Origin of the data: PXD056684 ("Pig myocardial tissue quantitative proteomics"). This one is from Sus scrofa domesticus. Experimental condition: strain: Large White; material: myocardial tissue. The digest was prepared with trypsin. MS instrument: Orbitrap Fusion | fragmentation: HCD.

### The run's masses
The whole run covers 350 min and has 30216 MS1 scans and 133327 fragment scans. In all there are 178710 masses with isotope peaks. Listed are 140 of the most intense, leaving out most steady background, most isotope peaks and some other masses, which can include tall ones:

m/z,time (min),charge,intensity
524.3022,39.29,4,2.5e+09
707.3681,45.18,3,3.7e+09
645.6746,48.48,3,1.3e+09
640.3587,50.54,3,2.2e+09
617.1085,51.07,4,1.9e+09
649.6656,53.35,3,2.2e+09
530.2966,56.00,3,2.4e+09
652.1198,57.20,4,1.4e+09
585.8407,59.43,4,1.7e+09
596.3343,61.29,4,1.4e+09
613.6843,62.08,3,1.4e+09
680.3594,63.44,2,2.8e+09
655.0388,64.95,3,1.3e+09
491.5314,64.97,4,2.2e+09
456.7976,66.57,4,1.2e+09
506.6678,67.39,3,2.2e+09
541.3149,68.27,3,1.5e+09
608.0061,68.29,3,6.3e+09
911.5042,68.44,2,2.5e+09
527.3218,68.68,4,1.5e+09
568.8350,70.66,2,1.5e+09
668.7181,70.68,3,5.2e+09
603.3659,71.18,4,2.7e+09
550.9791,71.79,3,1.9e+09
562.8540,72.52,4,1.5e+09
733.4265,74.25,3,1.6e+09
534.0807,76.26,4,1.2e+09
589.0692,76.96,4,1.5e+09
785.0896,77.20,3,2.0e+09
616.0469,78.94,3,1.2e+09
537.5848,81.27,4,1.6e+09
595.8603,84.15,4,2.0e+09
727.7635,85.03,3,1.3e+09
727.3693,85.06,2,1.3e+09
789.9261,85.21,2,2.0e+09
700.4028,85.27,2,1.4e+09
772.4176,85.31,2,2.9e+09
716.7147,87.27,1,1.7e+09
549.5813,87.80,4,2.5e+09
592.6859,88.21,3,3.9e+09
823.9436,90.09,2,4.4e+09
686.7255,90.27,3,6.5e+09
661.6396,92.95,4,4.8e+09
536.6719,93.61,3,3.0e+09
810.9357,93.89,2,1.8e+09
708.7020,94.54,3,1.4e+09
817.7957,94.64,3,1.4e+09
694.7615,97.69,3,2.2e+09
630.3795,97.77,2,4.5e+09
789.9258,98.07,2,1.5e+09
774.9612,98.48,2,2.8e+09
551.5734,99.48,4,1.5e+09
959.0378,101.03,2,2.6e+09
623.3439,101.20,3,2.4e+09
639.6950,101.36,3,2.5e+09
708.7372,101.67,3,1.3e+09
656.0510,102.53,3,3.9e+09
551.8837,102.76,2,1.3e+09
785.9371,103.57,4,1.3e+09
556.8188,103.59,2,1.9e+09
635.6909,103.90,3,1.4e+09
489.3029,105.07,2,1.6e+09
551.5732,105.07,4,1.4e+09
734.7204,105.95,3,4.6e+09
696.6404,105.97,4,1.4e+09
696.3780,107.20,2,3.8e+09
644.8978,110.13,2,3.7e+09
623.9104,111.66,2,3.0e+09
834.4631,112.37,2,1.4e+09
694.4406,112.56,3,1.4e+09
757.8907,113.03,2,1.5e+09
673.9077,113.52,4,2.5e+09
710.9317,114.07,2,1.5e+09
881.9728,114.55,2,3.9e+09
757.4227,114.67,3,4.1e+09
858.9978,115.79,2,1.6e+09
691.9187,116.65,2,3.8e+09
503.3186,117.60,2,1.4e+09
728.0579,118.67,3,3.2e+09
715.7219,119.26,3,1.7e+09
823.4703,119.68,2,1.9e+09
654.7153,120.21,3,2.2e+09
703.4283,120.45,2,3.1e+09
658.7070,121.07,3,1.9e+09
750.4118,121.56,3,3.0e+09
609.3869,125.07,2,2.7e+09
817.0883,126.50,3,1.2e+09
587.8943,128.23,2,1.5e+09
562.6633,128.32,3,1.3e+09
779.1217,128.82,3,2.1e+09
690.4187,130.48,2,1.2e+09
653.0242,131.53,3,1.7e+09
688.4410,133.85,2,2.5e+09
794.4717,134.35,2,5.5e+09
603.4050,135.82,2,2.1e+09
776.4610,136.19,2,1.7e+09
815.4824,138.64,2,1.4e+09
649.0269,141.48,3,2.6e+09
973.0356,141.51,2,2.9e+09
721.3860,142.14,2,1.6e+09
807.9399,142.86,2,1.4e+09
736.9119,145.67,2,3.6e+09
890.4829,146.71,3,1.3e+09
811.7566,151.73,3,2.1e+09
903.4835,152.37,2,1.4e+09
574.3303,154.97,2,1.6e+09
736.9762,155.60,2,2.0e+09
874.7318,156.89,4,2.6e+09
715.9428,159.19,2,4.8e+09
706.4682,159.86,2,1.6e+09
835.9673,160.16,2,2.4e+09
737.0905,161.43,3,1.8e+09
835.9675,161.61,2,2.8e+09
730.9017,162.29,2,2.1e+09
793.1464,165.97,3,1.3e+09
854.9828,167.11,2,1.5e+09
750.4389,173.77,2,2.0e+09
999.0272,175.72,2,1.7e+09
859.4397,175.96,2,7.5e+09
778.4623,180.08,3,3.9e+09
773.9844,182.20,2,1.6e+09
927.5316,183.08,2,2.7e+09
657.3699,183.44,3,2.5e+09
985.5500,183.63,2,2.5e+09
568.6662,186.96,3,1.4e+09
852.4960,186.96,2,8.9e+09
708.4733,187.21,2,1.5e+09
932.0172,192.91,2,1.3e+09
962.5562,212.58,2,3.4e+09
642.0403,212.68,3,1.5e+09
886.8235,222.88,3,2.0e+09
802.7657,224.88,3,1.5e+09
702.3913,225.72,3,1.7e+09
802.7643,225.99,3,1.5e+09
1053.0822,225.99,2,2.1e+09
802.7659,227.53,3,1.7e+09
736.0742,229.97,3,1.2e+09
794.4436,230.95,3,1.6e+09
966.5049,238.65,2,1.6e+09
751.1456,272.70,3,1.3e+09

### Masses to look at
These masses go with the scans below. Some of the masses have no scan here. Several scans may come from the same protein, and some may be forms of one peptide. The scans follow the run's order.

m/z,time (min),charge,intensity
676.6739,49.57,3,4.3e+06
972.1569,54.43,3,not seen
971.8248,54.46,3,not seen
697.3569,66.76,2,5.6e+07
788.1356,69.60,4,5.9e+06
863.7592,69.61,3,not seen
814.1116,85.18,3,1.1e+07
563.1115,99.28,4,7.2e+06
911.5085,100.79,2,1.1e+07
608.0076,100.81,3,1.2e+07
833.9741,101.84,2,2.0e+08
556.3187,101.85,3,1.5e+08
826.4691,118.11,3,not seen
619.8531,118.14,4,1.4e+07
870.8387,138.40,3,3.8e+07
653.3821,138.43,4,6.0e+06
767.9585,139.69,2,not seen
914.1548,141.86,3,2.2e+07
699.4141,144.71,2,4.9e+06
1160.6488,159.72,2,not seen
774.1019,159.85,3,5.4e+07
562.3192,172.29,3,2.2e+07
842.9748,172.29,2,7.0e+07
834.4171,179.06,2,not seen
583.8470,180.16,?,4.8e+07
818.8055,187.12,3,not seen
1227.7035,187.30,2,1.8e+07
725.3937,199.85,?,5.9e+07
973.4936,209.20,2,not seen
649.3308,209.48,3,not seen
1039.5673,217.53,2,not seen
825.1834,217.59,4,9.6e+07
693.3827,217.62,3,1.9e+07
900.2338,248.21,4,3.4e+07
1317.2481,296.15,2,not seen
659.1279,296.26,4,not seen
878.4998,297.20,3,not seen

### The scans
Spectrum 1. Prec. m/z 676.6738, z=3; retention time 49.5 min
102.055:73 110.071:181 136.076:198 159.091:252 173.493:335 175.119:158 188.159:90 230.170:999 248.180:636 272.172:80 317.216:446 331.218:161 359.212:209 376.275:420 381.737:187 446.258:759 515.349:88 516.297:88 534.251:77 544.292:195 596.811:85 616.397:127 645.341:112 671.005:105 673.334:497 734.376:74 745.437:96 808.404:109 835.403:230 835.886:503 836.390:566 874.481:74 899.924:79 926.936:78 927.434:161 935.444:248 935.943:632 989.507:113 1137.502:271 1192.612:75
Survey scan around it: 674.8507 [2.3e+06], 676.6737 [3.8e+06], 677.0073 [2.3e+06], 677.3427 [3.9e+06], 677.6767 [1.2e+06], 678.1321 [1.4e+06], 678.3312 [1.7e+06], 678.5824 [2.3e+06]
Candidates:
1. [+229.1629]-EGQEYWDEETRK[+229.1629] [firm]
Protein: MHC class I antigen (SLA-B, Q8MHU3)
Assigned peaks:
* 230.170 = whole tag
* 446.258 = y5^2+
* 836.390 = b5
* 673.334 = b4
* 317.216 = y3^2+
* 376.275 = y1
* 1137.502 = b7
* 159.091 = W immonium
* 835.403 = y11^2+
* 359.212 = b1
* 136.076 = Y immonium
* 544.292 = b3
* 381.737 = y4^2+
* 331.218 = a1
* 616.397 = y3-NH3
* 989.507 = y6-NH3
* 645.341 = a4
* 808.404 = a5
* 745.437 = y4-NH3
* 516.297 = a3
* 515.349 = y2-NH3
* 596.811 = y7^2+
* 1192.612 = y7
* 874.481 = y5-NH3
* 102.055 = E immonium

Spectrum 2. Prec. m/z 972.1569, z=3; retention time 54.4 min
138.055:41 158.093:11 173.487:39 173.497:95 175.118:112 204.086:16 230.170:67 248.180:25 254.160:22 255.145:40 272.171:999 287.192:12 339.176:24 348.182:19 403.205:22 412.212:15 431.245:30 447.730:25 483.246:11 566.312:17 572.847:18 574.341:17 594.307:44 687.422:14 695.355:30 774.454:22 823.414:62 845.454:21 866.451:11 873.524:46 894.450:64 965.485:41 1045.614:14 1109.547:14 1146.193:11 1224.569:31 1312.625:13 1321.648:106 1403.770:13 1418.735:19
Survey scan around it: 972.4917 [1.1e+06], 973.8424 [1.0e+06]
Candidates:
1. [+229.1629]-GGSYTQAAGSDSAQGSDVSLTK[+229.1629]DPR via the M+1 peak [firm]
Protein: MHC class I antigen (SLA-B, Q8MHU3)
Assigned peaks:
* 272.171 = y2
* 175.118 = y1
* 1321.648 = b23^2+
* 230.170 = whole tag
* 894.450 = b7
* 823.414 = b6
* 594.307 = b4
* 965.485 = b8
* 255.145 = y2-NH3
* 1224.569 = b11
* 695.355 = b5
* 431.245 = b3
* 254.160 = y2-H2O
* 845.454 = y14^2+
* 572.847 = y8^2+
* 566.312 = a4
* 574.341 = int(TK[+229.1629]D)
* 1109.547 = b10
* 687.422 = int(LTK[+229.1629]D)
* 1045.614 = y7
* 1403.770 = y11
* 287.192 = b1
* 866.451 = a7
* 158.093 = y1-NH3

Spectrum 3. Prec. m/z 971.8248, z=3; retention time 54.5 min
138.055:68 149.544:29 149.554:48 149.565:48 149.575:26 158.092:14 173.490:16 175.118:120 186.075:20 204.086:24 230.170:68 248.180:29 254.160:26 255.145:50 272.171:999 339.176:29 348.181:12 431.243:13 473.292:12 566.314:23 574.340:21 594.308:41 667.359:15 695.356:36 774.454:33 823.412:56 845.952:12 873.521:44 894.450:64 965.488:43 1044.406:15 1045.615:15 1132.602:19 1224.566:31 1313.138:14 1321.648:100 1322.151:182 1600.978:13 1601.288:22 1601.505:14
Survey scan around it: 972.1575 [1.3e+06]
Candidates:
1. [+229.1629]-GGSYTQAAGSDSAQGSDVSLTK[+229.1629]DPR [good]
Protein: MHC class I antigen (SLA-B, Q8MHU3)
Assigned peaks:
* 272.171 = y2
* 1322.151 = b23^2+ isotope
* 175.118 = y1
* 1321.648 = b23^2+
* 230.170 = whole tag
* 894.450 = b7
* 823.412 = b6
* 255.145 = y2-NH3
* 965.488 = b8
* 594.308 = b4
* 695.356 = b5
* 1224.566 = b11
* 254.160 = y2-H2O
* 566.314 = a4
* 574.340 = int(TK[+229.1629]D)
* 667.359 = a5
* 1045.615 = y7
* 158.092 = y1-NH3
* 1313.138 = b23-NH3^2+
* 431.243 = b3
* 473.292 = int(K[+229.1629]D)

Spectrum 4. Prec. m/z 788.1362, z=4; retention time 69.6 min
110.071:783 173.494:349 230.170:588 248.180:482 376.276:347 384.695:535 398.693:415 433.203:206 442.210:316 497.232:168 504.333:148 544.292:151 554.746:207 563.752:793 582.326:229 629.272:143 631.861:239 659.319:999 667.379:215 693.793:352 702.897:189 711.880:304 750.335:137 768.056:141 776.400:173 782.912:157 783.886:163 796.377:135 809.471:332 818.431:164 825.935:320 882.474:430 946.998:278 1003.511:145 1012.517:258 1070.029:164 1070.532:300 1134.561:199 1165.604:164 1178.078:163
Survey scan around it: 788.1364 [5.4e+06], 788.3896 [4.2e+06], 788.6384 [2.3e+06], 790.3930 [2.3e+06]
Candidates:
1. [+229.1629]-EGQDHSQDMELVETRPSGDGTFQK[+229.1629] [firm]
Protein: a variant or close relative of MHC class I antigen (SLA-B, Q8MHU3)
Assigned peaks:
* 659.319 = b4
* 563.752 = b8^2+
* 110.071 = H immonium
* 230.170 = whole tag
* 882.474 = y14^2+
* 398.693 = b5^2+
* 693.793 = b10^2+
* 376.276 = y1
* 809.471 = y5
* 825.935 = y13^2+
* 442.210 = b6^2+
* 711.880 = y11^2+
* 1070.532 = y17^2+ isotope
* 946.998 = y15^2+
* 1012.517 = y16^2+
* 554.746 = b8-H2O^2+
* 433.203 = b6-H2O^2+
* 776.400 = y12^2+
* 497.232 = b7-H2O^2+
* 1165.604 = y9
* 1070.029 = y17^2+
* 783.886 = p-NH3^4+
* 544.292 = b3
* 504.333 = y2
* 1003.511 = y16-H2O^2+
* 629.272 = b9^2+
* 750.335 = b11^2+
* 796.377 = b5

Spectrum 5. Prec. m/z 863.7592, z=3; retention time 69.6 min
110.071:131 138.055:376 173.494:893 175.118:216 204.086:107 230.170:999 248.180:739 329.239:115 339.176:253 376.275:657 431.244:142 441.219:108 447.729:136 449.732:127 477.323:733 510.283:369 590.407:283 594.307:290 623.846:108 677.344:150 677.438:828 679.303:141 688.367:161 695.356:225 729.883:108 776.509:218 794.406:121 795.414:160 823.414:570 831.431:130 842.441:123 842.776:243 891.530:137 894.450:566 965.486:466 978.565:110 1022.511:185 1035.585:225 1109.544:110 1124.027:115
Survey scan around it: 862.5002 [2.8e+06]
Candidates:
1. [+229.1629]-GGSYTQAAGSDSDQGSDVSLTK[+229.1629] [firm]
Protein: a variant or close relative of MHC class I antigen (SLA-B, Q8MHU3)
Assigned peaks:
* 230.170 = whole tag
* 677.438 = y4
* 477.323 = y2
* 376.275 = y1
* 823.414 = b6
* 894.450 = b7
* 965.486 = b8
* 594.307 = b4
* 590.407 = y3
* 1035.585 = y8
* 695.356 = b5
* 776.509 = y5
* 1022.511 = b9
* 795.414 = a6
* 677.344 = b5-H2O
* 431.244 = b3
* 891.530 = y6
* 1109.544 = b10
* 978.565 = y7

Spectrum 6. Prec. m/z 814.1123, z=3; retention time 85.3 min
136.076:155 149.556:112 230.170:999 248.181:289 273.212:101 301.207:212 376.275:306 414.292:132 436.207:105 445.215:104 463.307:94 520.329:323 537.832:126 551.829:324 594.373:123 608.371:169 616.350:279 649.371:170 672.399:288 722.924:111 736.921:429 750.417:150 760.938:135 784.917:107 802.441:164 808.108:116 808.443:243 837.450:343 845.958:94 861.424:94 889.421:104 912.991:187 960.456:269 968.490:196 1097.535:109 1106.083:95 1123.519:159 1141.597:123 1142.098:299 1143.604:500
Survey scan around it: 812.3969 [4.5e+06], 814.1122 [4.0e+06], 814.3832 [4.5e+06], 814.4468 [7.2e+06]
Candidates:
1. [+229.1629]-AISDK[+229.1629]ELQEMSTEGSK[+229.1629] [firm]
Protein: Clusterin (CLU, Q29549)
Assigned peaks:
* 230.170 = whole tag
* 736.921 = b9^2+
* 837.450 = y6
* 551.829 = b6^2+
* 520.329 = y3
* 376.275 = y1
* 672.399 = b8^2+
* 616.350 = b4
* 808.443 = p-NH3^3+
* 301.207 = b1
* 968.490 = y7
* 912.991 = y12^2+
* 649.371 = y4
* 608.371 = b7^2+
* 802.441 = b10^2+
* 750.417 = y5
* 414.292 = b2
* 808.108 = p-H2O^3+
* 1097.535 = y8
* 273.212 = a1
* 463.307 = y2
* 845.958 = b11^2+

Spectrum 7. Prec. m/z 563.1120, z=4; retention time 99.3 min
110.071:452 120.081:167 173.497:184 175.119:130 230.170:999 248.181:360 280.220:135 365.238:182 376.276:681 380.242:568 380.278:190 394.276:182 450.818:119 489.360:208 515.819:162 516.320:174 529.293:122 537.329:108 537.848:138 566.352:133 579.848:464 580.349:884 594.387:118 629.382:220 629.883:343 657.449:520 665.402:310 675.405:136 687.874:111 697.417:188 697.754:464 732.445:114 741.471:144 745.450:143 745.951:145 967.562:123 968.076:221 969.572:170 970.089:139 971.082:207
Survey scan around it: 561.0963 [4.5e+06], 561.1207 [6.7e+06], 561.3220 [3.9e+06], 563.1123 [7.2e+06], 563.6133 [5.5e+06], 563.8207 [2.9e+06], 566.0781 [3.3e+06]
Candidates:
1. [+229.1629]-K[+229.1629]SLLSSLEEAK[+229.1629]K[+229.1629] [good]
Protein: Clusterin (CLU, Q29549)
Assigned peaks:
* 230.170 = whole tag
* 376.276 = y1
* 394.276 = b3^2+
* 537.848 = b6^2+
* 675.405 = y8^2+
* 450.818 = b4^2+
* 594.387 = b7^2+

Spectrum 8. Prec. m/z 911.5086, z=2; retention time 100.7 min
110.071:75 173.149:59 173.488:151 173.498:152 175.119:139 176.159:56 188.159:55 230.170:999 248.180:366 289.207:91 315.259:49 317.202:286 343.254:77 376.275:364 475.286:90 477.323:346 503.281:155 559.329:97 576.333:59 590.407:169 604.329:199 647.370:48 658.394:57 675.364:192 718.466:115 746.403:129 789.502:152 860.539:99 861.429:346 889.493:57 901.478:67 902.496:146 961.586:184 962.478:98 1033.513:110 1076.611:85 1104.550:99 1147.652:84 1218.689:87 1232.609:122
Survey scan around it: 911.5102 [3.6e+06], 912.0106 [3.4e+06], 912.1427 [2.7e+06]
Candidates:
1. [+229.1629]-SWTAADTAAQITK[+229.1629] [firm]
Protein: MHC class I antigen (SLA-B, Q8MHU3)
Assigned peaks:
* 230.170 = whole tag
* 376.275 = y1
* 861.429 = b6
* 477.323 = y2
* 317.202 = b1
* 604.329 = b3
* 675.364 = b4
* 961.586 = y7
* 590.407 = y3
* 503.281 = b2
* 789.502 = y5
* 902.496 = p-H2O^2+
* 746.403 = b5
* 1232.609 = b10
* 718.466 = y4
* 1033.513 = b8
* 1104.550 = b9
* 860.539 = y6
* 962.478 = b7
* 289.207 = a1
* 475.286 = a2
* 1218.689 = y10
* 1076.611 = y8
* 1147.652 = y9
* 576.333 = a3
* 647.370 = a4

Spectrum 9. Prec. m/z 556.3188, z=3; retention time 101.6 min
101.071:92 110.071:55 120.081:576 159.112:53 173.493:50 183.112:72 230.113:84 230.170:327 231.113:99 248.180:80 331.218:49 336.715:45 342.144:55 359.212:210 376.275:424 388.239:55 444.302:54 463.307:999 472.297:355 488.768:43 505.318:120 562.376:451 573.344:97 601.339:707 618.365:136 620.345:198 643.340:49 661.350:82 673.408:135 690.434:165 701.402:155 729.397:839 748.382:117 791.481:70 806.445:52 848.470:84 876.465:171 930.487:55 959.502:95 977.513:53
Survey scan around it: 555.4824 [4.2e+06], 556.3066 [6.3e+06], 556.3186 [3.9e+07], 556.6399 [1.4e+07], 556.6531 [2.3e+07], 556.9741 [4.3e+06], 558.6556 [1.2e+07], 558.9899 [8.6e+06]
Candidates:
1. [+229.1629]-ELEQFTQVSK[+229.1629] [firm]
Protein: NADH dehydrogenase [ubiquinone] 1 beta subcomplex subunit 10 (A0A8D0R7A9)
Assigned peaks:
* 463.307 = y2
* 729.397 = b4
* 601.339 = b3
* 120.081 = F immonium
* 562.376 = y3
* 376.275 = y1
* 472.297 = b2
* 230.170 = whole tag
* 359.212 = b1
* 876.465 = b5
* 690.434 = y4
* 701.402 = a4
* 673.408 = y4-NH3
* 573.344 = a3
* 959.502 = b6-H2O
* 101.071 = Q immonium
* 848.470 = a5
* 230.113 = int(TQ)
* 791.481 = y5
* 444.302 = a2
* 977.513 = b6
* 331.218 = a1
* 336.715 = y4-H2O^2+
Likely also present: [+229.1629]-ASWSSLSVDEK[+229.1629] (3+), giving b2 388.239, y2 505.318, y3 620.345, b4 661.350, b5 748.382, y5 806.445

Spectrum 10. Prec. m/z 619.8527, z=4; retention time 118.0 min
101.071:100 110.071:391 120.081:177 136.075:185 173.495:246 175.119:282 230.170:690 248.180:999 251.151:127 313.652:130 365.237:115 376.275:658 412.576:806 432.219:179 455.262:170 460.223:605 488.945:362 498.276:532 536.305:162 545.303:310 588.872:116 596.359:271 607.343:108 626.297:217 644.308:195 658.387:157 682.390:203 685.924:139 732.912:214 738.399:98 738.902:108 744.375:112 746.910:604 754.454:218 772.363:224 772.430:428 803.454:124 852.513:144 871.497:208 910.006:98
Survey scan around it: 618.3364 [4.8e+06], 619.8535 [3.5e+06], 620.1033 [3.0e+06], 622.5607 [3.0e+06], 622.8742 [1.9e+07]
Candidates:
1. [+229.1629]-RDYK[+229.1629]VDQEIVNIIQER [firm]
Protein: NADH dehydrogenase [ubiquinone] 1 beta subcomplex subunit 10 (A0A8D0R7A9)
Assigned peaks:
* 412.576 = b6^3+
* 230.170 = whole tag
* 746.910 = b8^2+
* 498.276 = b8^3+
* 772.430 = y6
* 545.303 = y4
* 175.119 = y1
* 871.497 = y7
* 682.390 = b7^2+
* 136.075 = Y immonium
* 432.219 = y3
* 455.262 = b7^3+
* 658.387 = y5
* 251.151 = b2^2+
* 803.454 = b9^2+
* 738.902 = b8-NH3^2+ isotope
* 101.071 = Q immonium
* 910.006 = b11^2+
* 738.399 = b8-NH3^2+

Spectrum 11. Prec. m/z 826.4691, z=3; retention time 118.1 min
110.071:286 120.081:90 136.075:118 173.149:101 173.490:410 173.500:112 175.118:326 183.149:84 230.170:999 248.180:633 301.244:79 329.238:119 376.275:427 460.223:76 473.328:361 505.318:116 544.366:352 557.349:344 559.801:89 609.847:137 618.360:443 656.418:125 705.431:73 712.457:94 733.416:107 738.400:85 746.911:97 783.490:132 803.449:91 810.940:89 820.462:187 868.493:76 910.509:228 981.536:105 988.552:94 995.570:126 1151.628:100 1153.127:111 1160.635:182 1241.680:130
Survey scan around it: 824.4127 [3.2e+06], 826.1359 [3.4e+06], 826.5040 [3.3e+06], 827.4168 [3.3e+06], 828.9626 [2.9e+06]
Candidates:
1. [+229.1629]-RDYK[+229.1629]VDQEIVNIIQER via the M+1 peak [fair]
Protein: NADH dehydrogenase [ubiquinone] 1 beta subcomplex subunit 10 (A0A8D0R7A9), if the peptide is right
Assigned peaks:
* 230.170 = whole tag
* 618.360 = b6^2+
* 175.118 = y1
* 820.462 = p-NH3^3+
* 609.847 = b6-NH3^2+
* 1241.680 = y10
* 136.075 = Y immonium
* 746.911 = b8^2+
* 988.552 = y14^2+
* 803.449 = b9^2+
* 738.400 = b8-NH3^2+

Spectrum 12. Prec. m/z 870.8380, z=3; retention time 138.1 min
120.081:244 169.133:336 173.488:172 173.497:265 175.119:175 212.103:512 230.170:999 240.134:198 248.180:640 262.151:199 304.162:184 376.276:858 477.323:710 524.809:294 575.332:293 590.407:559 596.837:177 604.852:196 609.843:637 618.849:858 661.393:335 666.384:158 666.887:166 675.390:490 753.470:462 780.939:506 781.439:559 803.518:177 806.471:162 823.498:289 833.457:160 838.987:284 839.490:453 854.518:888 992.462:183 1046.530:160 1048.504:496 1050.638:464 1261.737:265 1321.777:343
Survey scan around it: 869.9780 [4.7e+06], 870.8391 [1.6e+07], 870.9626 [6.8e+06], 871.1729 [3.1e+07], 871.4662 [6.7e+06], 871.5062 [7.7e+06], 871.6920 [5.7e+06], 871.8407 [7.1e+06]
Candidates:
1. [+229.1629]-RTPAPAPQTSLPNPVTYLTK[+229.1629] [firm]
Protein: NADH dehydrogenase [ubiquinone] 1 beta subcomplex subunit 10 (A0A8D0R7A9)
Assigned peaks:
* 230.170 = whole tag
* 854.518 = y5
* 376.276 = y1
* 618.849 = b10^2+
* 477.323 = y2
* 609.843 = b10-H2O^2+
* 590.407 = y3
* 781.439 = b13^2+ isotope
* 212.103 = int(PN)
* 780.939 = b13^2+
* 675.390 = b11^2+
* 1050.638 = y7
* 753.470 = y4
* 524.809 = b8^2+
* 575.332 = b9^2+
* 823.498 = b6
* 1261.737 = y9
* 240.134 = int(APA)
* 666.887 = b11-H2O^2+ isotope
* 806.471 = b6-NH3
* 666.384 = b11-H2O^2+

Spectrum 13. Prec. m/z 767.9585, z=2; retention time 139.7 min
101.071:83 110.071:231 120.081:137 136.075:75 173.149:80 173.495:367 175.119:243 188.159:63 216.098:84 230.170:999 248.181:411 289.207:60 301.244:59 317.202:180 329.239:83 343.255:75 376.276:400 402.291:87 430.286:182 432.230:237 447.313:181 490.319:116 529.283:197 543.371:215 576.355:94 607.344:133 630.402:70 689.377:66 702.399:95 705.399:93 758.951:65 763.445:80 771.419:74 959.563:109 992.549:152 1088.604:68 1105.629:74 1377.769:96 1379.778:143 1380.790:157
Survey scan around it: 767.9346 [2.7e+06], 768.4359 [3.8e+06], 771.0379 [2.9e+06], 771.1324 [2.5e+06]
Candidates:
1. [+229.1629]-SLLSSLEEAK[+229.1629] [firm]
Protein: Clusterin (CLU, Q29549)
Assigned peaks:
* 230.170 = whole tag
* 376.276 = y1
* 543.371 = b3
* 430.286 = b2
* 447.313 = y2
* 317.202 = b1
* 992.549 = y7
* 959.563 = b7
* 576.355 = y3
* 705.399 = y4
* 402.291 = a2
* 1105.629 = y8
* 630.402 = b4
* 1088.604 = b8
* 758.951 = p-H2O^2+
* 289.207 = a1

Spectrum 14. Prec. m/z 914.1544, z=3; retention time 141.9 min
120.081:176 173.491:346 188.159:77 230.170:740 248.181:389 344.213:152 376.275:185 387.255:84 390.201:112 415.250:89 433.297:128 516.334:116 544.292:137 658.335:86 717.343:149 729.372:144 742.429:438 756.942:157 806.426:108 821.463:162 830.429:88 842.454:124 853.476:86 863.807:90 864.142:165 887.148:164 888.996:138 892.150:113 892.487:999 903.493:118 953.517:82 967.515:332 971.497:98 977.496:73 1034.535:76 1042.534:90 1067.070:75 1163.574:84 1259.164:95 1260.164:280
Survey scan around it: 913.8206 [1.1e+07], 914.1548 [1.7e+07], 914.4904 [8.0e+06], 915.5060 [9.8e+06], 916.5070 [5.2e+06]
Candidates:
1. [+229.1629]-NAENAIEALK[+229.1629]EYEPEM[+15.9949]GK[+229.1629] via the M+1 peak [good]
Protein: Sarcoplasmic/endoplasmic reticulum calcium ATPase 2 (ATP2A2, P11607) (or a close relative)
Assigned peaks:
* 892.487 = p-CH4SO^3+
* 230.170 = whole tag
* 742.429 = y5-CH4SO
* 967.515 = b13^2+
* 376.275 = y1
* 821.463 = b11^2+
* 756.942 = b10^2+
* 344.213 = b1
* 729.372 = b5
* 544.292 = b3
* 433.297 = y2
* 842.454 = b6
* 516.334 = y3-CH4SO
* 806.426 = y5
* 971.497 = b7
* 1042.534 = b8
* 415.250 = b2
* 658.335 = b4
* 387.255 = a2
* 1163.574 = y8-CH4SO
* 1034.535 = y7-CH4SO

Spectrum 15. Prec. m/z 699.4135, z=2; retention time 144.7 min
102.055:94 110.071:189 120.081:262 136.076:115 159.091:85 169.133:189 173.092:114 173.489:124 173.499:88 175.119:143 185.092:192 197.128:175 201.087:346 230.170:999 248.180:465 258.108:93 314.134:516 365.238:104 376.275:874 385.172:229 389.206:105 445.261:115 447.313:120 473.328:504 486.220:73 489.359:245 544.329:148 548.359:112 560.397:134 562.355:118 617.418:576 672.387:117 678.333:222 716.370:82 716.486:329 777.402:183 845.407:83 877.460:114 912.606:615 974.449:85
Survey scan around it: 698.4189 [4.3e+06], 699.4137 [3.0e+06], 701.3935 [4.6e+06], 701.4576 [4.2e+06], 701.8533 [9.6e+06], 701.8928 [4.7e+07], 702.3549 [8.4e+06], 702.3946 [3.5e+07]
Candidates:
1. [+42.0106]-AAEATPVVGALK[+229.1629] [firm]
Protein: 2'-deoxynucleoside 5'-phosphate N-hydrolase 1 (DNPH1, A0A8D2AIZ3)
Assigned peaks:
* 230.170 = whole tag
* 376.275 = y1
* 912.606 = y7
* 617.418 = y4
* 314.134 = b3
* 716.486 = y5
* 489.359 = y2
* 385.172 = b4
* 185.092 = b2
* 560.397 = y3
* 102.055 = E immonium
* 486.220 = b5

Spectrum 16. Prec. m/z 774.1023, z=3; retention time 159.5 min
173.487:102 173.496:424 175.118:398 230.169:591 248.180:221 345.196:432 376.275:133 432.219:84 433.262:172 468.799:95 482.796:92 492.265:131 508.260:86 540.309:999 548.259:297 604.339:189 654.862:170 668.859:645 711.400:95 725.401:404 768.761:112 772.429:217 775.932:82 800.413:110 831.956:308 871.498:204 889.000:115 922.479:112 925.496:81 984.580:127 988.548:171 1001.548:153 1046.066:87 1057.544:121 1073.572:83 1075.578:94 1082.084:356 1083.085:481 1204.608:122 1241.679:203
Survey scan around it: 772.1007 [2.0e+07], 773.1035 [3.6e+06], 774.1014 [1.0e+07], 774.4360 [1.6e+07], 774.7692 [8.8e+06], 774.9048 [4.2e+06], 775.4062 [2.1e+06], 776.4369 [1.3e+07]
Against scan 10, the neutral mass is about 156.10 Da lighter. Shared peaks include scan 10's y1, y3, y6 and y7. Shifted by that mass, divided by the ion's charge: scan 10's b7^2+ to 604.339 (b6^2+ here), b8^2+ to 668.859 (b7^2+ here), b9^2+ to 725.401 (b8^2+ here), b11^2+ to 831.956 (b10^2+ here).
Candidates:
1. [+229.1629]-DYK[+229.1629]VDQEIVNIIQER [firm]
Protein: NADH dehydrogenase [ubiquinone] 1 beta subcomplex subunit 10 (A0A8D0R7A9)
Assigned peaks:
* 540.309 = b5^2+
* 668.859 = b7^2+
* 230.169 = whole tag
* 345.196 = b1
* 725.401 = b8^2+
* 175.118 = y1
* 831.956 = b10^2+
* 772.429 = y6
* 871.498 = y7
* 1241.679 = y10
* 604.339 = b6^2+
* 433.262 = b3^2+
* 988.548 = y14^2+
* 984.580 = y8
* 482.796 = b4^2+
* 508.260 = b2
* 432.219 = y3

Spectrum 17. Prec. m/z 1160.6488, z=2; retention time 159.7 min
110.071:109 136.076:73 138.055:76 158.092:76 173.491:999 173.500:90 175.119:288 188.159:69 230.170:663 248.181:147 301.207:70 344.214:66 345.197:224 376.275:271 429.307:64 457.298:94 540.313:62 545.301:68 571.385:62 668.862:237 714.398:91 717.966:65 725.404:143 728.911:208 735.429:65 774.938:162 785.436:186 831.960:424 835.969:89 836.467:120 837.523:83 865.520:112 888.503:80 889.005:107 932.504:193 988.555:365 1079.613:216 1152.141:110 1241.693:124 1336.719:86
The same neutral mass as scan 16, at another charge and at about the same time. Shared peaks include scan 16's b1, b7^2+, b8^2+, b10^2+, y1, y10 and y14^2+.
Candidates:
1. [+229.1629]-DYK[+229.1629]VDQEIVNIIQER [firm]
Protein: NADH dehydrogenase [ubiquinone] 1 beta subcomplex subunit 10 (A0A8D0R7A9)
Assigned peaks:
* 230.170 = whole tag
* 831.960 = b10^2+
* 988.555 = y14^2+
* 175.119 = y1
* 668.862 = b7^2+
* 345.197 = b1
* 1079.613 = b5
* 774.938 = b9^2+
* 725.404 = b8^2+
* 1241.693 = y10
* 865.520 = b3
* 1152.141 = p-NH3^2+
* 889.005 = b11^2+ isotope
* 1336.719 = b7
* 837.523 = a3
* 888.503 = b11^2+
* 158.092 = y1-NH3
* 136.076 = Y immonium
* 545.301 = y4
* 735.429 = int(YK[+229.1629]VD)

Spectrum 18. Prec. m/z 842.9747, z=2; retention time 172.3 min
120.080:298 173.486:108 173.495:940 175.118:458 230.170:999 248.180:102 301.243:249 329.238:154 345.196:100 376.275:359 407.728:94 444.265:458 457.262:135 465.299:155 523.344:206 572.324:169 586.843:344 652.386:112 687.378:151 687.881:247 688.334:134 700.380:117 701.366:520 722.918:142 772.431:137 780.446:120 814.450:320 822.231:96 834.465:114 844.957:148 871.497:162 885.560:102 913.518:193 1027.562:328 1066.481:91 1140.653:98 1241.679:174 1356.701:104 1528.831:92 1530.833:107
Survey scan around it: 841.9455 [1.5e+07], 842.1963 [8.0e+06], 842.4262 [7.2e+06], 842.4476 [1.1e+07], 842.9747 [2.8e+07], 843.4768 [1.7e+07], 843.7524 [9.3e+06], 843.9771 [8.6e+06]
Relative to scan 17, the neutral mass is about 635.35 Da lighter. The peaks in common include scan 17's y1 and y10. Moved by the same mass: that scan's b5 to 444.265 (b2 here), b7 to 701.366 (b4 here).
Candidates:
1. [+229.1629]-VDQEIVNIIQER [firm]
Protein: NADH dehydrogenase [ubiquinone] 1 beta subcomplex subunit 10 (A0A8D0R7A9)
Assigned peaks:
* 230.170 = whole tag
* 701.366 = b4
* 175.118 = y1
* 444.265 = b2
* 1027.562 = b7
* 814.450 = b5
* 301.243 = a1
* 913.518 = b6
* 1241.679 = y10
* 572.324 = b3
* 871.497 = y7
* 329.238 = b1
* 772.431 = y6
* 834.465 = p-NH3^2+
* 1356.701 = y11
* 1140.653 = b8

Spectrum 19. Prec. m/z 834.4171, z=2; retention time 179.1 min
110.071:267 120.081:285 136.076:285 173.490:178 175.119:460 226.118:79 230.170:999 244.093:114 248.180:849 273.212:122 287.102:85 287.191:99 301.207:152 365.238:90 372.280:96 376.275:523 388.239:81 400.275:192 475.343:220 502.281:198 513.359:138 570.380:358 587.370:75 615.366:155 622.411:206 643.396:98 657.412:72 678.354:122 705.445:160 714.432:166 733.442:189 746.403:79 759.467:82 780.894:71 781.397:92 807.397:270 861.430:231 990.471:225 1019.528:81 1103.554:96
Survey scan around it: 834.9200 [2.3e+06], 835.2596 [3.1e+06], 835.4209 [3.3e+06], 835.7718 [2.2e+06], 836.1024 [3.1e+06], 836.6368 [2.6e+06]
Candidates:
1. [+229.1629]-ASNIMDELFQDR [firm]
Protein: Clusterin (CLU, Q29549)
Assigned peaks:
* 230.170 = whole tag
* 175.119 = y1
* 120.081 = F immonium
* 807.397 = y6
* 861.430 = b6
* 990.471 = b7
* 502.281 = b3
* 615.366 = b4
* 301.207 = b1
* 678.354 = y5
* 273.212 = a1
* 1103.554 = b8
* 388.239 = b2
* 746.403 = b5
* 587.370 = a4

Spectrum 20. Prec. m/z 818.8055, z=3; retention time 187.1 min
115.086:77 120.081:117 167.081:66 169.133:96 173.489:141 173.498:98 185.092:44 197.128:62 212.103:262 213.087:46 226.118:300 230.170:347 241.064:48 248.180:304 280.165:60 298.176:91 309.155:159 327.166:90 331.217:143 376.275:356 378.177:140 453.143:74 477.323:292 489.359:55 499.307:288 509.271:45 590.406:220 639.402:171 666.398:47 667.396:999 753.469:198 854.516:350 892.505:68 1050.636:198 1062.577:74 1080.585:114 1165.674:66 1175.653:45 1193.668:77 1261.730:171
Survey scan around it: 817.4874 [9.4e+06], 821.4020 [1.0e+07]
Against scan 12, the neutral mass is about 156.10 Da lighter. Shared peaks include that scan's y1, y2, y3, y4, y5, y7 and y9. Moved by the same mass: scan 12's b6 to 667.396 (b5 here).
Candidates:
1. [+229.1629]-TPAPAPQTSLPNPVTYLTK[+229.1629] [firm]
Protein: NADH dehydrogenase [ubiquinone] 1 beta subcomplex subunit 10 (A0A8D0R7A9)
Assigned peaks:
* 667.396 = b5
* 376.275 = y1
* 854.516 = y5
* 230.170 = whole tag
* 226.118 = int(PQ)
* 477.323 = y2
* 499.307 = b3
* 212.103 = int(PN)
* 590.406 = y3
* 753.469 = y4
* 1050.636 = y7
* 1261.730 = y9
* 639.402 = a5
* 309.155 = int(PNP)
* 331.217 = b1
* 1080.585 = b9
* 169.133 = int(PV-CO)
* 298.176 = int(SLP)
* 327.166 = int(PQT)
* 1193.668 = b10
* 1062.577 = b9-H2O
* 892.505 = b7
* 1165.674 = a10
* 197.128 = int(PV)
* 280.165 = int(SLP-H2O)
* 1175.653 = b10-H2O
* 509.271 = int(PNPVT)

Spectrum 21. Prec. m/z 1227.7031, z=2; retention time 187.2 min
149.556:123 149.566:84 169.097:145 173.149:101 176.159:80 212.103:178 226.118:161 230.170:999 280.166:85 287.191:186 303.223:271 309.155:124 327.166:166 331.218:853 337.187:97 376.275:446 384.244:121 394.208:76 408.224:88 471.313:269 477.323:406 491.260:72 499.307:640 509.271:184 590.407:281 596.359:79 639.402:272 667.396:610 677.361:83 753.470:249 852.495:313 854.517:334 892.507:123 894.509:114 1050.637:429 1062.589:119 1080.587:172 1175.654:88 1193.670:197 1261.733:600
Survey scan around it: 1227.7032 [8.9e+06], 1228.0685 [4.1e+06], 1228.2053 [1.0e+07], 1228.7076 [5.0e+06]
The same neutral mass as scan 20, in a different charge state and at about the same time. Recurring here: that scan's b10, y1, y2, y3, y4, y5, y7 and y9.
Candidates:
1. [+229.1629]-TPAPAPQTSLPNPVTYLTK[+229.1629] [firm]
Protein: NADH dehydrogenase [ubiquinone] 1 beta subcomplex subunit 10 (A0A8D0R7A9)
Assigned peaks:
* 230.170 = whole tag
* 331.218 = b1
* 499.307 = b3
* 667.396 = b5
* 1261.733 = y9
* 376.275 = y1
* 1050.637 = y7
* 477.323 = y2
* 854.517 = y5
* 590.407 = y3
* 639.402 = a5
* 303.223 = a1
* 471.313 = a3
* 753.470 = y4
* 1193.670 = b10
* 509.271 = int(PNPVT)
* 212.103 = int(PN)
* 1080.587 = b9
* 327.166 = int(PQT)
* 226.118 = int(PQ)
* 169.097 = int(PA)
* 309.155 = int(PNP)
* 892.507 = b7
* 1062.589 = y18^2+
* 894.509 = y14^2+
* 337.187 = int(PAPA)
* 408.224 = int(PNPV)
* 1175.654 = b10-H2O
* 596.359 = b4
* 394.208 = int(PAPQ)

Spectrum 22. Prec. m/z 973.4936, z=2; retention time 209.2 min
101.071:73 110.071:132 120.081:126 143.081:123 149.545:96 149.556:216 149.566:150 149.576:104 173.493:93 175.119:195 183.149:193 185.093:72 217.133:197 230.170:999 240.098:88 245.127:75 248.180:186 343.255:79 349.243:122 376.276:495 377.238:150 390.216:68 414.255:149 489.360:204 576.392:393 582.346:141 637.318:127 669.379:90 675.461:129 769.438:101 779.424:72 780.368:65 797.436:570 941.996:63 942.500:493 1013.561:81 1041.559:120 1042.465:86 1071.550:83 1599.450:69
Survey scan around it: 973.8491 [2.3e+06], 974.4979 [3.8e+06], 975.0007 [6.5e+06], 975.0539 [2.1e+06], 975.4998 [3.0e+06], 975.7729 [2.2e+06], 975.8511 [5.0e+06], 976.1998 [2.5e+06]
Candidates:
1. [+229.1629]-FMETVAEEALQQYR via the M+2 peak [tentative]
Protein: Clusterin (CLU, Q29549), if the peptide is right
Assigned peaks:
* 230.170 = whole tag
* 175.119 = y1
* 377.238 = b1
* 637.318 = b3
* 120.081 = F immonium
* 349.243 = a1
* 101.071 = Q immonium

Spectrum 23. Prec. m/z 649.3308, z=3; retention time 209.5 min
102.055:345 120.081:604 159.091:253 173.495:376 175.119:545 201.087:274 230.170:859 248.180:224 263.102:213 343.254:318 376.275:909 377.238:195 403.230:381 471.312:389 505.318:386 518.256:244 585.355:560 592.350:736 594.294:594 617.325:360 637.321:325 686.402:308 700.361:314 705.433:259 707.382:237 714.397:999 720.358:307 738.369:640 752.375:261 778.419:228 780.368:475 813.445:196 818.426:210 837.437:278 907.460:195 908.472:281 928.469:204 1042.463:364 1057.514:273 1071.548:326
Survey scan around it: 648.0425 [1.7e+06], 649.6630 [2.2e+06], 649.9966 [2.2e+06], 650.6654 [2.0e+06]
Candidates:
1. [+229.1629]-FMETVAEEALQQYR via the M+2 peak [firm]
Protein: Clusterin (CLU, Q29549)
Assigned peaks:
* 230.170 = whole tag
* 738.369 = b4
* 120.081 = F immonium
* 594.294 = y4
* 175.119 = y1
* 102.055 = E immonium
* 637.321 = b3
* 720.358 = b4-H2O
* 908.472 = b6
* 837.437 = b5
* 707.382 = y5
* 778.419 = y6
* 377.238 = b1
* 907.460 = y7

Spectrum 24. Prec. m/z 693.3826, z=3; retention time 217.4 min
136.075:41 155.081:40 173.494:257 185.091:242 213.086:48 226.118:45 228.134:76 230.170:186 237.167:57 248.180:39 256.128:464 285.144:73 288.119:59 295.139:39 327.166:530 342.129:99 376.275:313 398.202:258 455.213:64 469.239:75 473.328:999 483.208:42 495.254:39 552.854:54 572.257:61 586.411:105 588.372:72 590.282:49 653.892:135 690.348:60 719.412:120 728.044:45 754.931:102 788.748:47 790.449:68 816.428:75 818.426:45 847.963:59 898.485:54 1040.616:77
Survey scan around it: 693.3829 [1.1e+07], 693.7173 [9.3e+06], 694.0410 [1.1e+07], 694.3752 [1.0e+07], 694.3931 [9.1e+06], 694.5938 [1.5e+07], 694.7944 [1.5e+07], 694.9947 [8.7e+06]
Candidates:
1. [+42.0106]-AAAAAAGPGASLSPDELLPK[+229.1629] [good]
Protein: Mitochondrial import receptor subunit TOM22 homolog (TOMM22, A0A8D0ZM56)
Assigned peaks:
* 473.328 = y2
* 327.166 = b4
* 256.128 = b3
* 376.275 = y1
* 398.202 = b5
* 185.091 = b2
* 230.170 = whole tag
* 719.412 = y12-H2O^2+
* 586.411 = y3
* 342.129 = int(PDE)
* 1040.616 = y7
* 228.134 = a3
* 469.239 = b6
* 455.213 = int(PDEL)
* 237.167 = y2^2+
* 213.086 = int(PD)
* 226.118 = int(AGP)
* 155.081 = int(GP)

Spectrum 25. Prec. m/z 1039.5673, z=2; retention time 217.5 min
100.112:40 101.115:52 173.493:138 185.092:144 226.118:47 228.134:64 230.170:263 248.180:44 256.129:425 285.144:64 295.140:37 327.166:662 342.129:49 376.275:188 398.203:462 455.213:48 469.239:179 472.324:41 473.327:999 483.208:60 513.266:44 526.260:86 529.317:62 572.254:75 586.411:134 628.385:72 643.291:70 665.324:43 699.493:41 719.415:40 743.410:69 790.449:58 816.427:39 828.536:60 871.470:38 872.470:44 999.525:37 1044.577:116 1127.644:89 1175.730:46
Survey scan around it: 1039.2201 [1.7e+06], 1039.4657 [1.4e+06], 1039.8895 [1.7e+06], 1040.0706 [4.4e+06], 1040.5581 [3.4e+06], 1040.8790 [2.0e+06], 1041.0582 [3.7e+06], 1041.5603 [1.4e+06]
Same neutral mass as scan 24, in a different charge state and at about the same time. Recurring here: that scan's b2, b3, b4, b5, b6, y1, y2 and y3.
Candidates:
1. [+42.0106]-AAAAAAGPGASLSPDELLPK[+229.1629] [firm]
Protein: Mitochondrial import receptor subunit TOM22 homolog (TOMM22, A0A8D0ZM56)
Assigned peaks:
* 473.327 = y2
* 327.166 = b4
* 398.203 = b5
* 256.129 = b3
* 230.170 = whole tag
* 376.275 = y1
* 469.239 = b6
* 185.092 = b2
* 586.411 = y3
* 1127.644 = y8
* 526.260 = b7
* 228.134 = a3
* 828.536 = y5
* 342.129 = int(PDE)
* 455.213 = int(PDEL)
* 226.118 = int(AGP)
* 513.266 = int(PGASLS)
* 699.493 = y4
* 719.415 = y12-H2O^2+

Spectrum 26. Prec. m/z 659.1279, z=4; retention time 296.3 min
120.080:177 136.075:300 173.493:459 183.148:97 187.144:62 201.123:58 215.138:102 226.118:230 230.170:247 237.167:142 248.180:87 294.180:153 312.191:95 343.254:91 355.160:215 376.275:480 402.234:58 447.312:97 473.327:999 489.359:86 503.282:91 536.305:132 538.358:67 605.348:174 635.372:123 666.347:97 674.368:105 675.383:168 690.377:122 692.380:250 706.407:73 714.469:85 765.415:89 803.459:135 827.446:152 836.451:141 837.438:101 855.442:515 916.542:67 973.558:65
Candidates:
1. [+229.1629]-LFDSYPITLIIPQEVSDPK[+229.1629] [good]
Protein: Clusterin (CLU, Q29549)
Assigned peaks:
* 473.327 = y2
* 855.442 = b5
* 376.275 = y1
* 136.075 = Y immonium
* 692.380 = b4
* 230.170 = whole tag
* 226.118 = int(PQ)
* 355.160 = int(PQE)
* 120.080 = F immonium
* 605.348 = b3
* 675.383 = y4
* 294.180 = int(PIT-H2O)
* 827.446 = a5
* 237.167 = y2^2+
* 674.368 = b4-H2O
* 215.138 = int(IT)
* 837.438 = b5-H2O
* 312.191 = int(PIT)
* 343.254 = b1
* 538.358 = int(PITLI)
* 187.144 = int(IT-CO)

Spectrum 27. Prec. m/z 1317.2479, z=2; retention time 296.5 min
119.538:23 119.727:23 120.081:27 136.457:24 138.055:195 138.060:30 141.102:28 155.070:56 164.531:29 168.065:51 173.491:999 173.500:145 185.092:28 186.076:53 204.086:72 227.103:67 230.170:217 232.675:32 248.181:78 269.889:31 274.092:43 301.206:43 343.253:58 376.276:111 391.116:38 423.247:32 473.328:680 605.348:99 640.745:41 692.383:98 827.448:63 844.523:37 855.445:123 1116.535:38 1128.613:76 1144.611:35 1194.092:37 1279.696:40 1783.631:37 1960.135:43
Same neutral mass as scan 26, at another charge and at about the same time. Shared peaks include scan 26's b1, b3, b4, b5, y1 and y2.
Candidates:
1. [+229.1629]-LFDSYPITLIIPQEVSDPK[+229.1629] [good]
Protein: Clusterin (CLU, Q29549)
Assigned peaks:
* 473.328 = y2
* 230.170 = whole tag
* 855.445 = b5
* 376.276 = y1
* 605.348 = b3
* 692.383 = b4
* 1128.613 = y8
* 827.448 = a5
* 343.253 = b1
* 1279.696 = b9
* 120.081 = F immonium

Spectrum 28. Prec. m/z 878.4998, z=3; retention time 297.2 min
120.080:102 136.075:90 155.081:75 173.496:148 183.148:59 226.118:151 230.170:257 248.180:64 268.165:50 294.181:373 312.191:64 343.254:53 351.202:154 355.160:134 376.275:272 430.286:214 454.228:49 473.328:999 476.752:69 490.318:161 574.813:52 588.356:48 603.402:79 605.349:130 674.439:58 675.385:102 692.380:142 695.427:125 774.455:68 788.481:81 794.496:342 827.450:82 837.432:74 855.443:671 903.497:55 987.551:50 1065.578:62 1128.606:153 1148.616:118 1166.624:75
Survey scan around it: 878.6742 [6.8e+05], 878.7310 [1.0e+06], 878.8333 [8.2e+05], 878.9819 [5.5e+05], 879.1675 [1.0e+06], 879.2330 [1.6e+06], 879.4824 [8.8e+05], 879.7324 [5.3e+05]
The same neutral mass as scan 27, at another charge. The peaks in common include scan 27's b1, b3, b4, b5, y1, y2 and y8.
Candidates:
1. [+229.1629]-LFDSYPITLIIPQEVSDPK[+229.1629] [firm]
Protein: Clusterin (CLU, Q29549)
Assigned peaks:
* 473.328 = y2
* 855.443 = b5
* 294.181 = int(PIT-H2O)
* 376.275 = y1
* 230.170 = whole tag
* 490.318 = b2
* 1128.606 = y8
* 226.118 = int(PQ)
* 692.380 = b4
* 355.160 = int(PQE)
* 605.349 = b3
* 1148.616 = b8-H2O
* 120.080 = F immonium
* 675.385 = y4
* 136.075 = Y immonium
* 827.450 = a5
* 1166.624 = b8
* 837.432 = b5-H2O
* 774.455 = y5
* 312.191 = int(PIT)
* 1065.578 = b7
* 903.497 = y6
* 343.254 = b1
* 454.228 = int(PQEV)
* 588.356 = y3
Likely also present: [+229.1629]-TVPPAVPGITFLSGGQSEEEASINLNAINK[+229.1629] (4+), giving b2 430.286, y3 603.402, y4 674.439, b5 695.427, y5 788.481, b6 794.496

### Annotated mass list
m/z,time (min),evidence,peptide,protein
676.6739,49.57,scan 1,[+229.1629]-EGQEYWDEETRK[+229.1629],SLA-B
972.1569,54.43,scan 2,[+229.1629]-GGSYTQAAGSDSAQGSDVSLTK[+229.1629]DPR via the M+1 peak,SLA-B
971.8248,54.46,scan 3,[+229.1629]-GGSYTQAAGSDSAQGSDVSLTK[+229.1629]DPR,SLA-B
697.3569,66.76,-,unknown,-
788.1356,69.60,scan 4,[+229.1629]-EGQDHSQDMELVETRPSGDGTFQK[+229.1629],a variant or close relative of SLA-B
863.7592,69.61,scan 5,[+229.1629]-GGSYTQAAGSDSDQGSDVSLTK[+229.1629],a variant or close relative of SLA-B
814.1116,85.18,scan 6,[+229.1629]-AISDK[+229.1629]ELQEMSTEGSK[+229.1629],CLU
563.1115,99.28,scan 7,[+229.1629]-K[+229.1629]SLLSSLEEAK[+229.1629]K[+229.1629],CLU
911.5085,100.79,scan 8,[+229.1629]-SWTAADTAAQITK[+229.1629],SLA-B
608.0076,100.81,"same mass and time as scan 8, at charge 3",[+229.1629]-SWTAADTAAQITK[+229.1629],SLA-B
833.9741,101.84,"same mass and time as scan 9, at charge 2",[+229.1629]-ELEQFTQVSK[+229.1629],NADH dehydrogenase [ubiquinone] 1 beta subcomplex subunit 10 (A0A8D0R7A9)
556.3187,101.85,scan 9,[+229.1629]-ELEQFTQVSK[+229.1629],NADH dehydrogenase [ubiquinone] 1 beta subcomplex subunit 10 (A0A8D0R7A9)
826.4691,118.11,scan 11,[+229.1629]-RDYK[+229.1629]VDQEIVNIIQER via the M+1 peak (uncertain),"NADH dehydrogenase [ubiquinone] 1 beta subcomplex subunit 10 (A0A8D0R7A9), if the peptide is right"
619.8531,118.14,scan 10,[+229.1629]-RDYK[+229.1629]VDQEIVNIIQER,NADH dehydrogenase [ubiquinone] 1 beta subcomplex subunit 10 (A0A8D0R7A9)
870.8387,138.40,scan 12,[+229.1629]-RTPAPAPQTSLPNPVTYLTK[+229.1629],NADH dehydrogenase [ubiquinone] 1 beta subcomplex subunit 10 (A0A8D0R7A9)
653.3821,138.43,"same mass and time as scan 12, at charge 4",[+229.1629]-RTPAPAPQTSLPNPVTYLTK[+229.1629],NADH dehydrogenase [ubiquinone] 1 beta subcomplex subunit 10 (A0A8D0R7A9)
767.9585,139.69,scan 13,[+229.1629]-SLLSSLEEAK[+229.1629],CLU
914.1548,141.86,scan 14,[+229.1629]-NAENAIEALK[+229.1629]EYEPEM[+15.9949]GK[+229.1629] via the M+1 peak,ATP2A2 (or a close relative)
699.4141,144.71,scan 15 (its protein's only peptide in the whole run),[+42.0106]-AAEATPVVGALK[+229.1629],DNPH1 (rests on one peptide)
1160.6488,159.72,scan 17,[+229.1629]-DYK[+229.1629]VDQEIVNIIQER,NADH dehydrogenase [ubiquinone] 1 beta subcomplex subunit 10 (A0A8D0R7A9)
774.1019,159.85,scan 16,[+229.1629]-DYK[+229.1629]VDQEIVNIIQER,NADH dehydrogenase [ubiquinone] 1 beta subcomplex subunit 10 (A0A8D0R7A9)
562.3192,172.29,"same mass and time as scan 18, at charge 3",[+229.1629]-VDQEIVNIIQER,NADH dehydrogenase [ubiquinone] 1 beta subcomplex subunit 10 (A0A8D0R7A9)
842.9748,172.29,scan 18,[+229.1629]-VDQEIVNIIQER,NADH dehydrogenase [ubiquinone] 1 beta subcomplex subunit 10 (A0A8D0R7A9)
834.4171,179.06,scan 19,[+229.1629]-ASNIMDELFQDR,CLU
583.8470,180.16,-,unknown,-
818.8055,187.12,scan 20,[+229.1629]-TPAPAPQTSLPNPVTYLTK[+229.1629],NADH dehydrogenase [ubiquinone] 1 beta subcomplex subunit 10 (A0A8D0R7A9)
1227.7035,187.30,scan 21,[+229.1629]-TPAPAPQTSLPNPVTYLTK[+229.1629],NADH dehydrogenase [ubiquinone] 1 beta subcomplex subunit 10 (A0A8D0R7A9)
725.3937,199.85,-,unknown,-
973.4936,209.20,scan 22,[+229.1629]-FMETVAEEALQQYR via the M+2 peak (only a guess),"CLU, if the peptide is right"
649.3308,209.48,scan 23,[+229.1629]-FMETVAEEALQQYR via the M+2 peak,CLU
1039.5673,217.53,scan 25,[+42.0106]-AAAAAAGPGASLSPDELLPK[+229.1629],TOMM22
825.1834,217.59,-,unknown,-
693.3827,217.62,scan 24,[+42.0106]-AAAAAAGPGASLSPDELLPK[+229.1629],TOMM22
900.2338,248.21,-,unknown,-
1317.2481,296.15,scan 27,[+229.1629]-LFDSYPITLIIPQEVSDPK[+229.1629],CLU
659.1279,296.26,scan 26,[+229.1629]-LFDSYPITLIIPQEVSDPK[+229.1629],CLU
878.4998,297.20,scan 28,[+229.1629]-LFDSYPITLIIPQEVSDPK[+229.1629],CLU

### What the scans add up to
- Scans 1, 2, 3, 4, 5 and 8: 5 peptides of MHC class I antigen (SLA-B, Q8MHU3) or of its close relatives.
- Scans 6, 7, 13, 19, 23, 26, 27 and 28: 6 peptides of Clusterin (CLU, Q29549). These scans cover residues 25-40, 68-79, 183-194 and 408-440 of its 446 residues. Scan 22 may belong here too.
- Scans 9, 10, 12, 16, 17, 18, 20 and 21: 6 peptides of NADH dehydrogenase [ubiquinone] 1 beta subcomplex subunit 10 (A0A8D0R7A9). These scans cover residues 139-158, 217-232 and 251-260 of its 299 residues. Scan 11 may belong here too.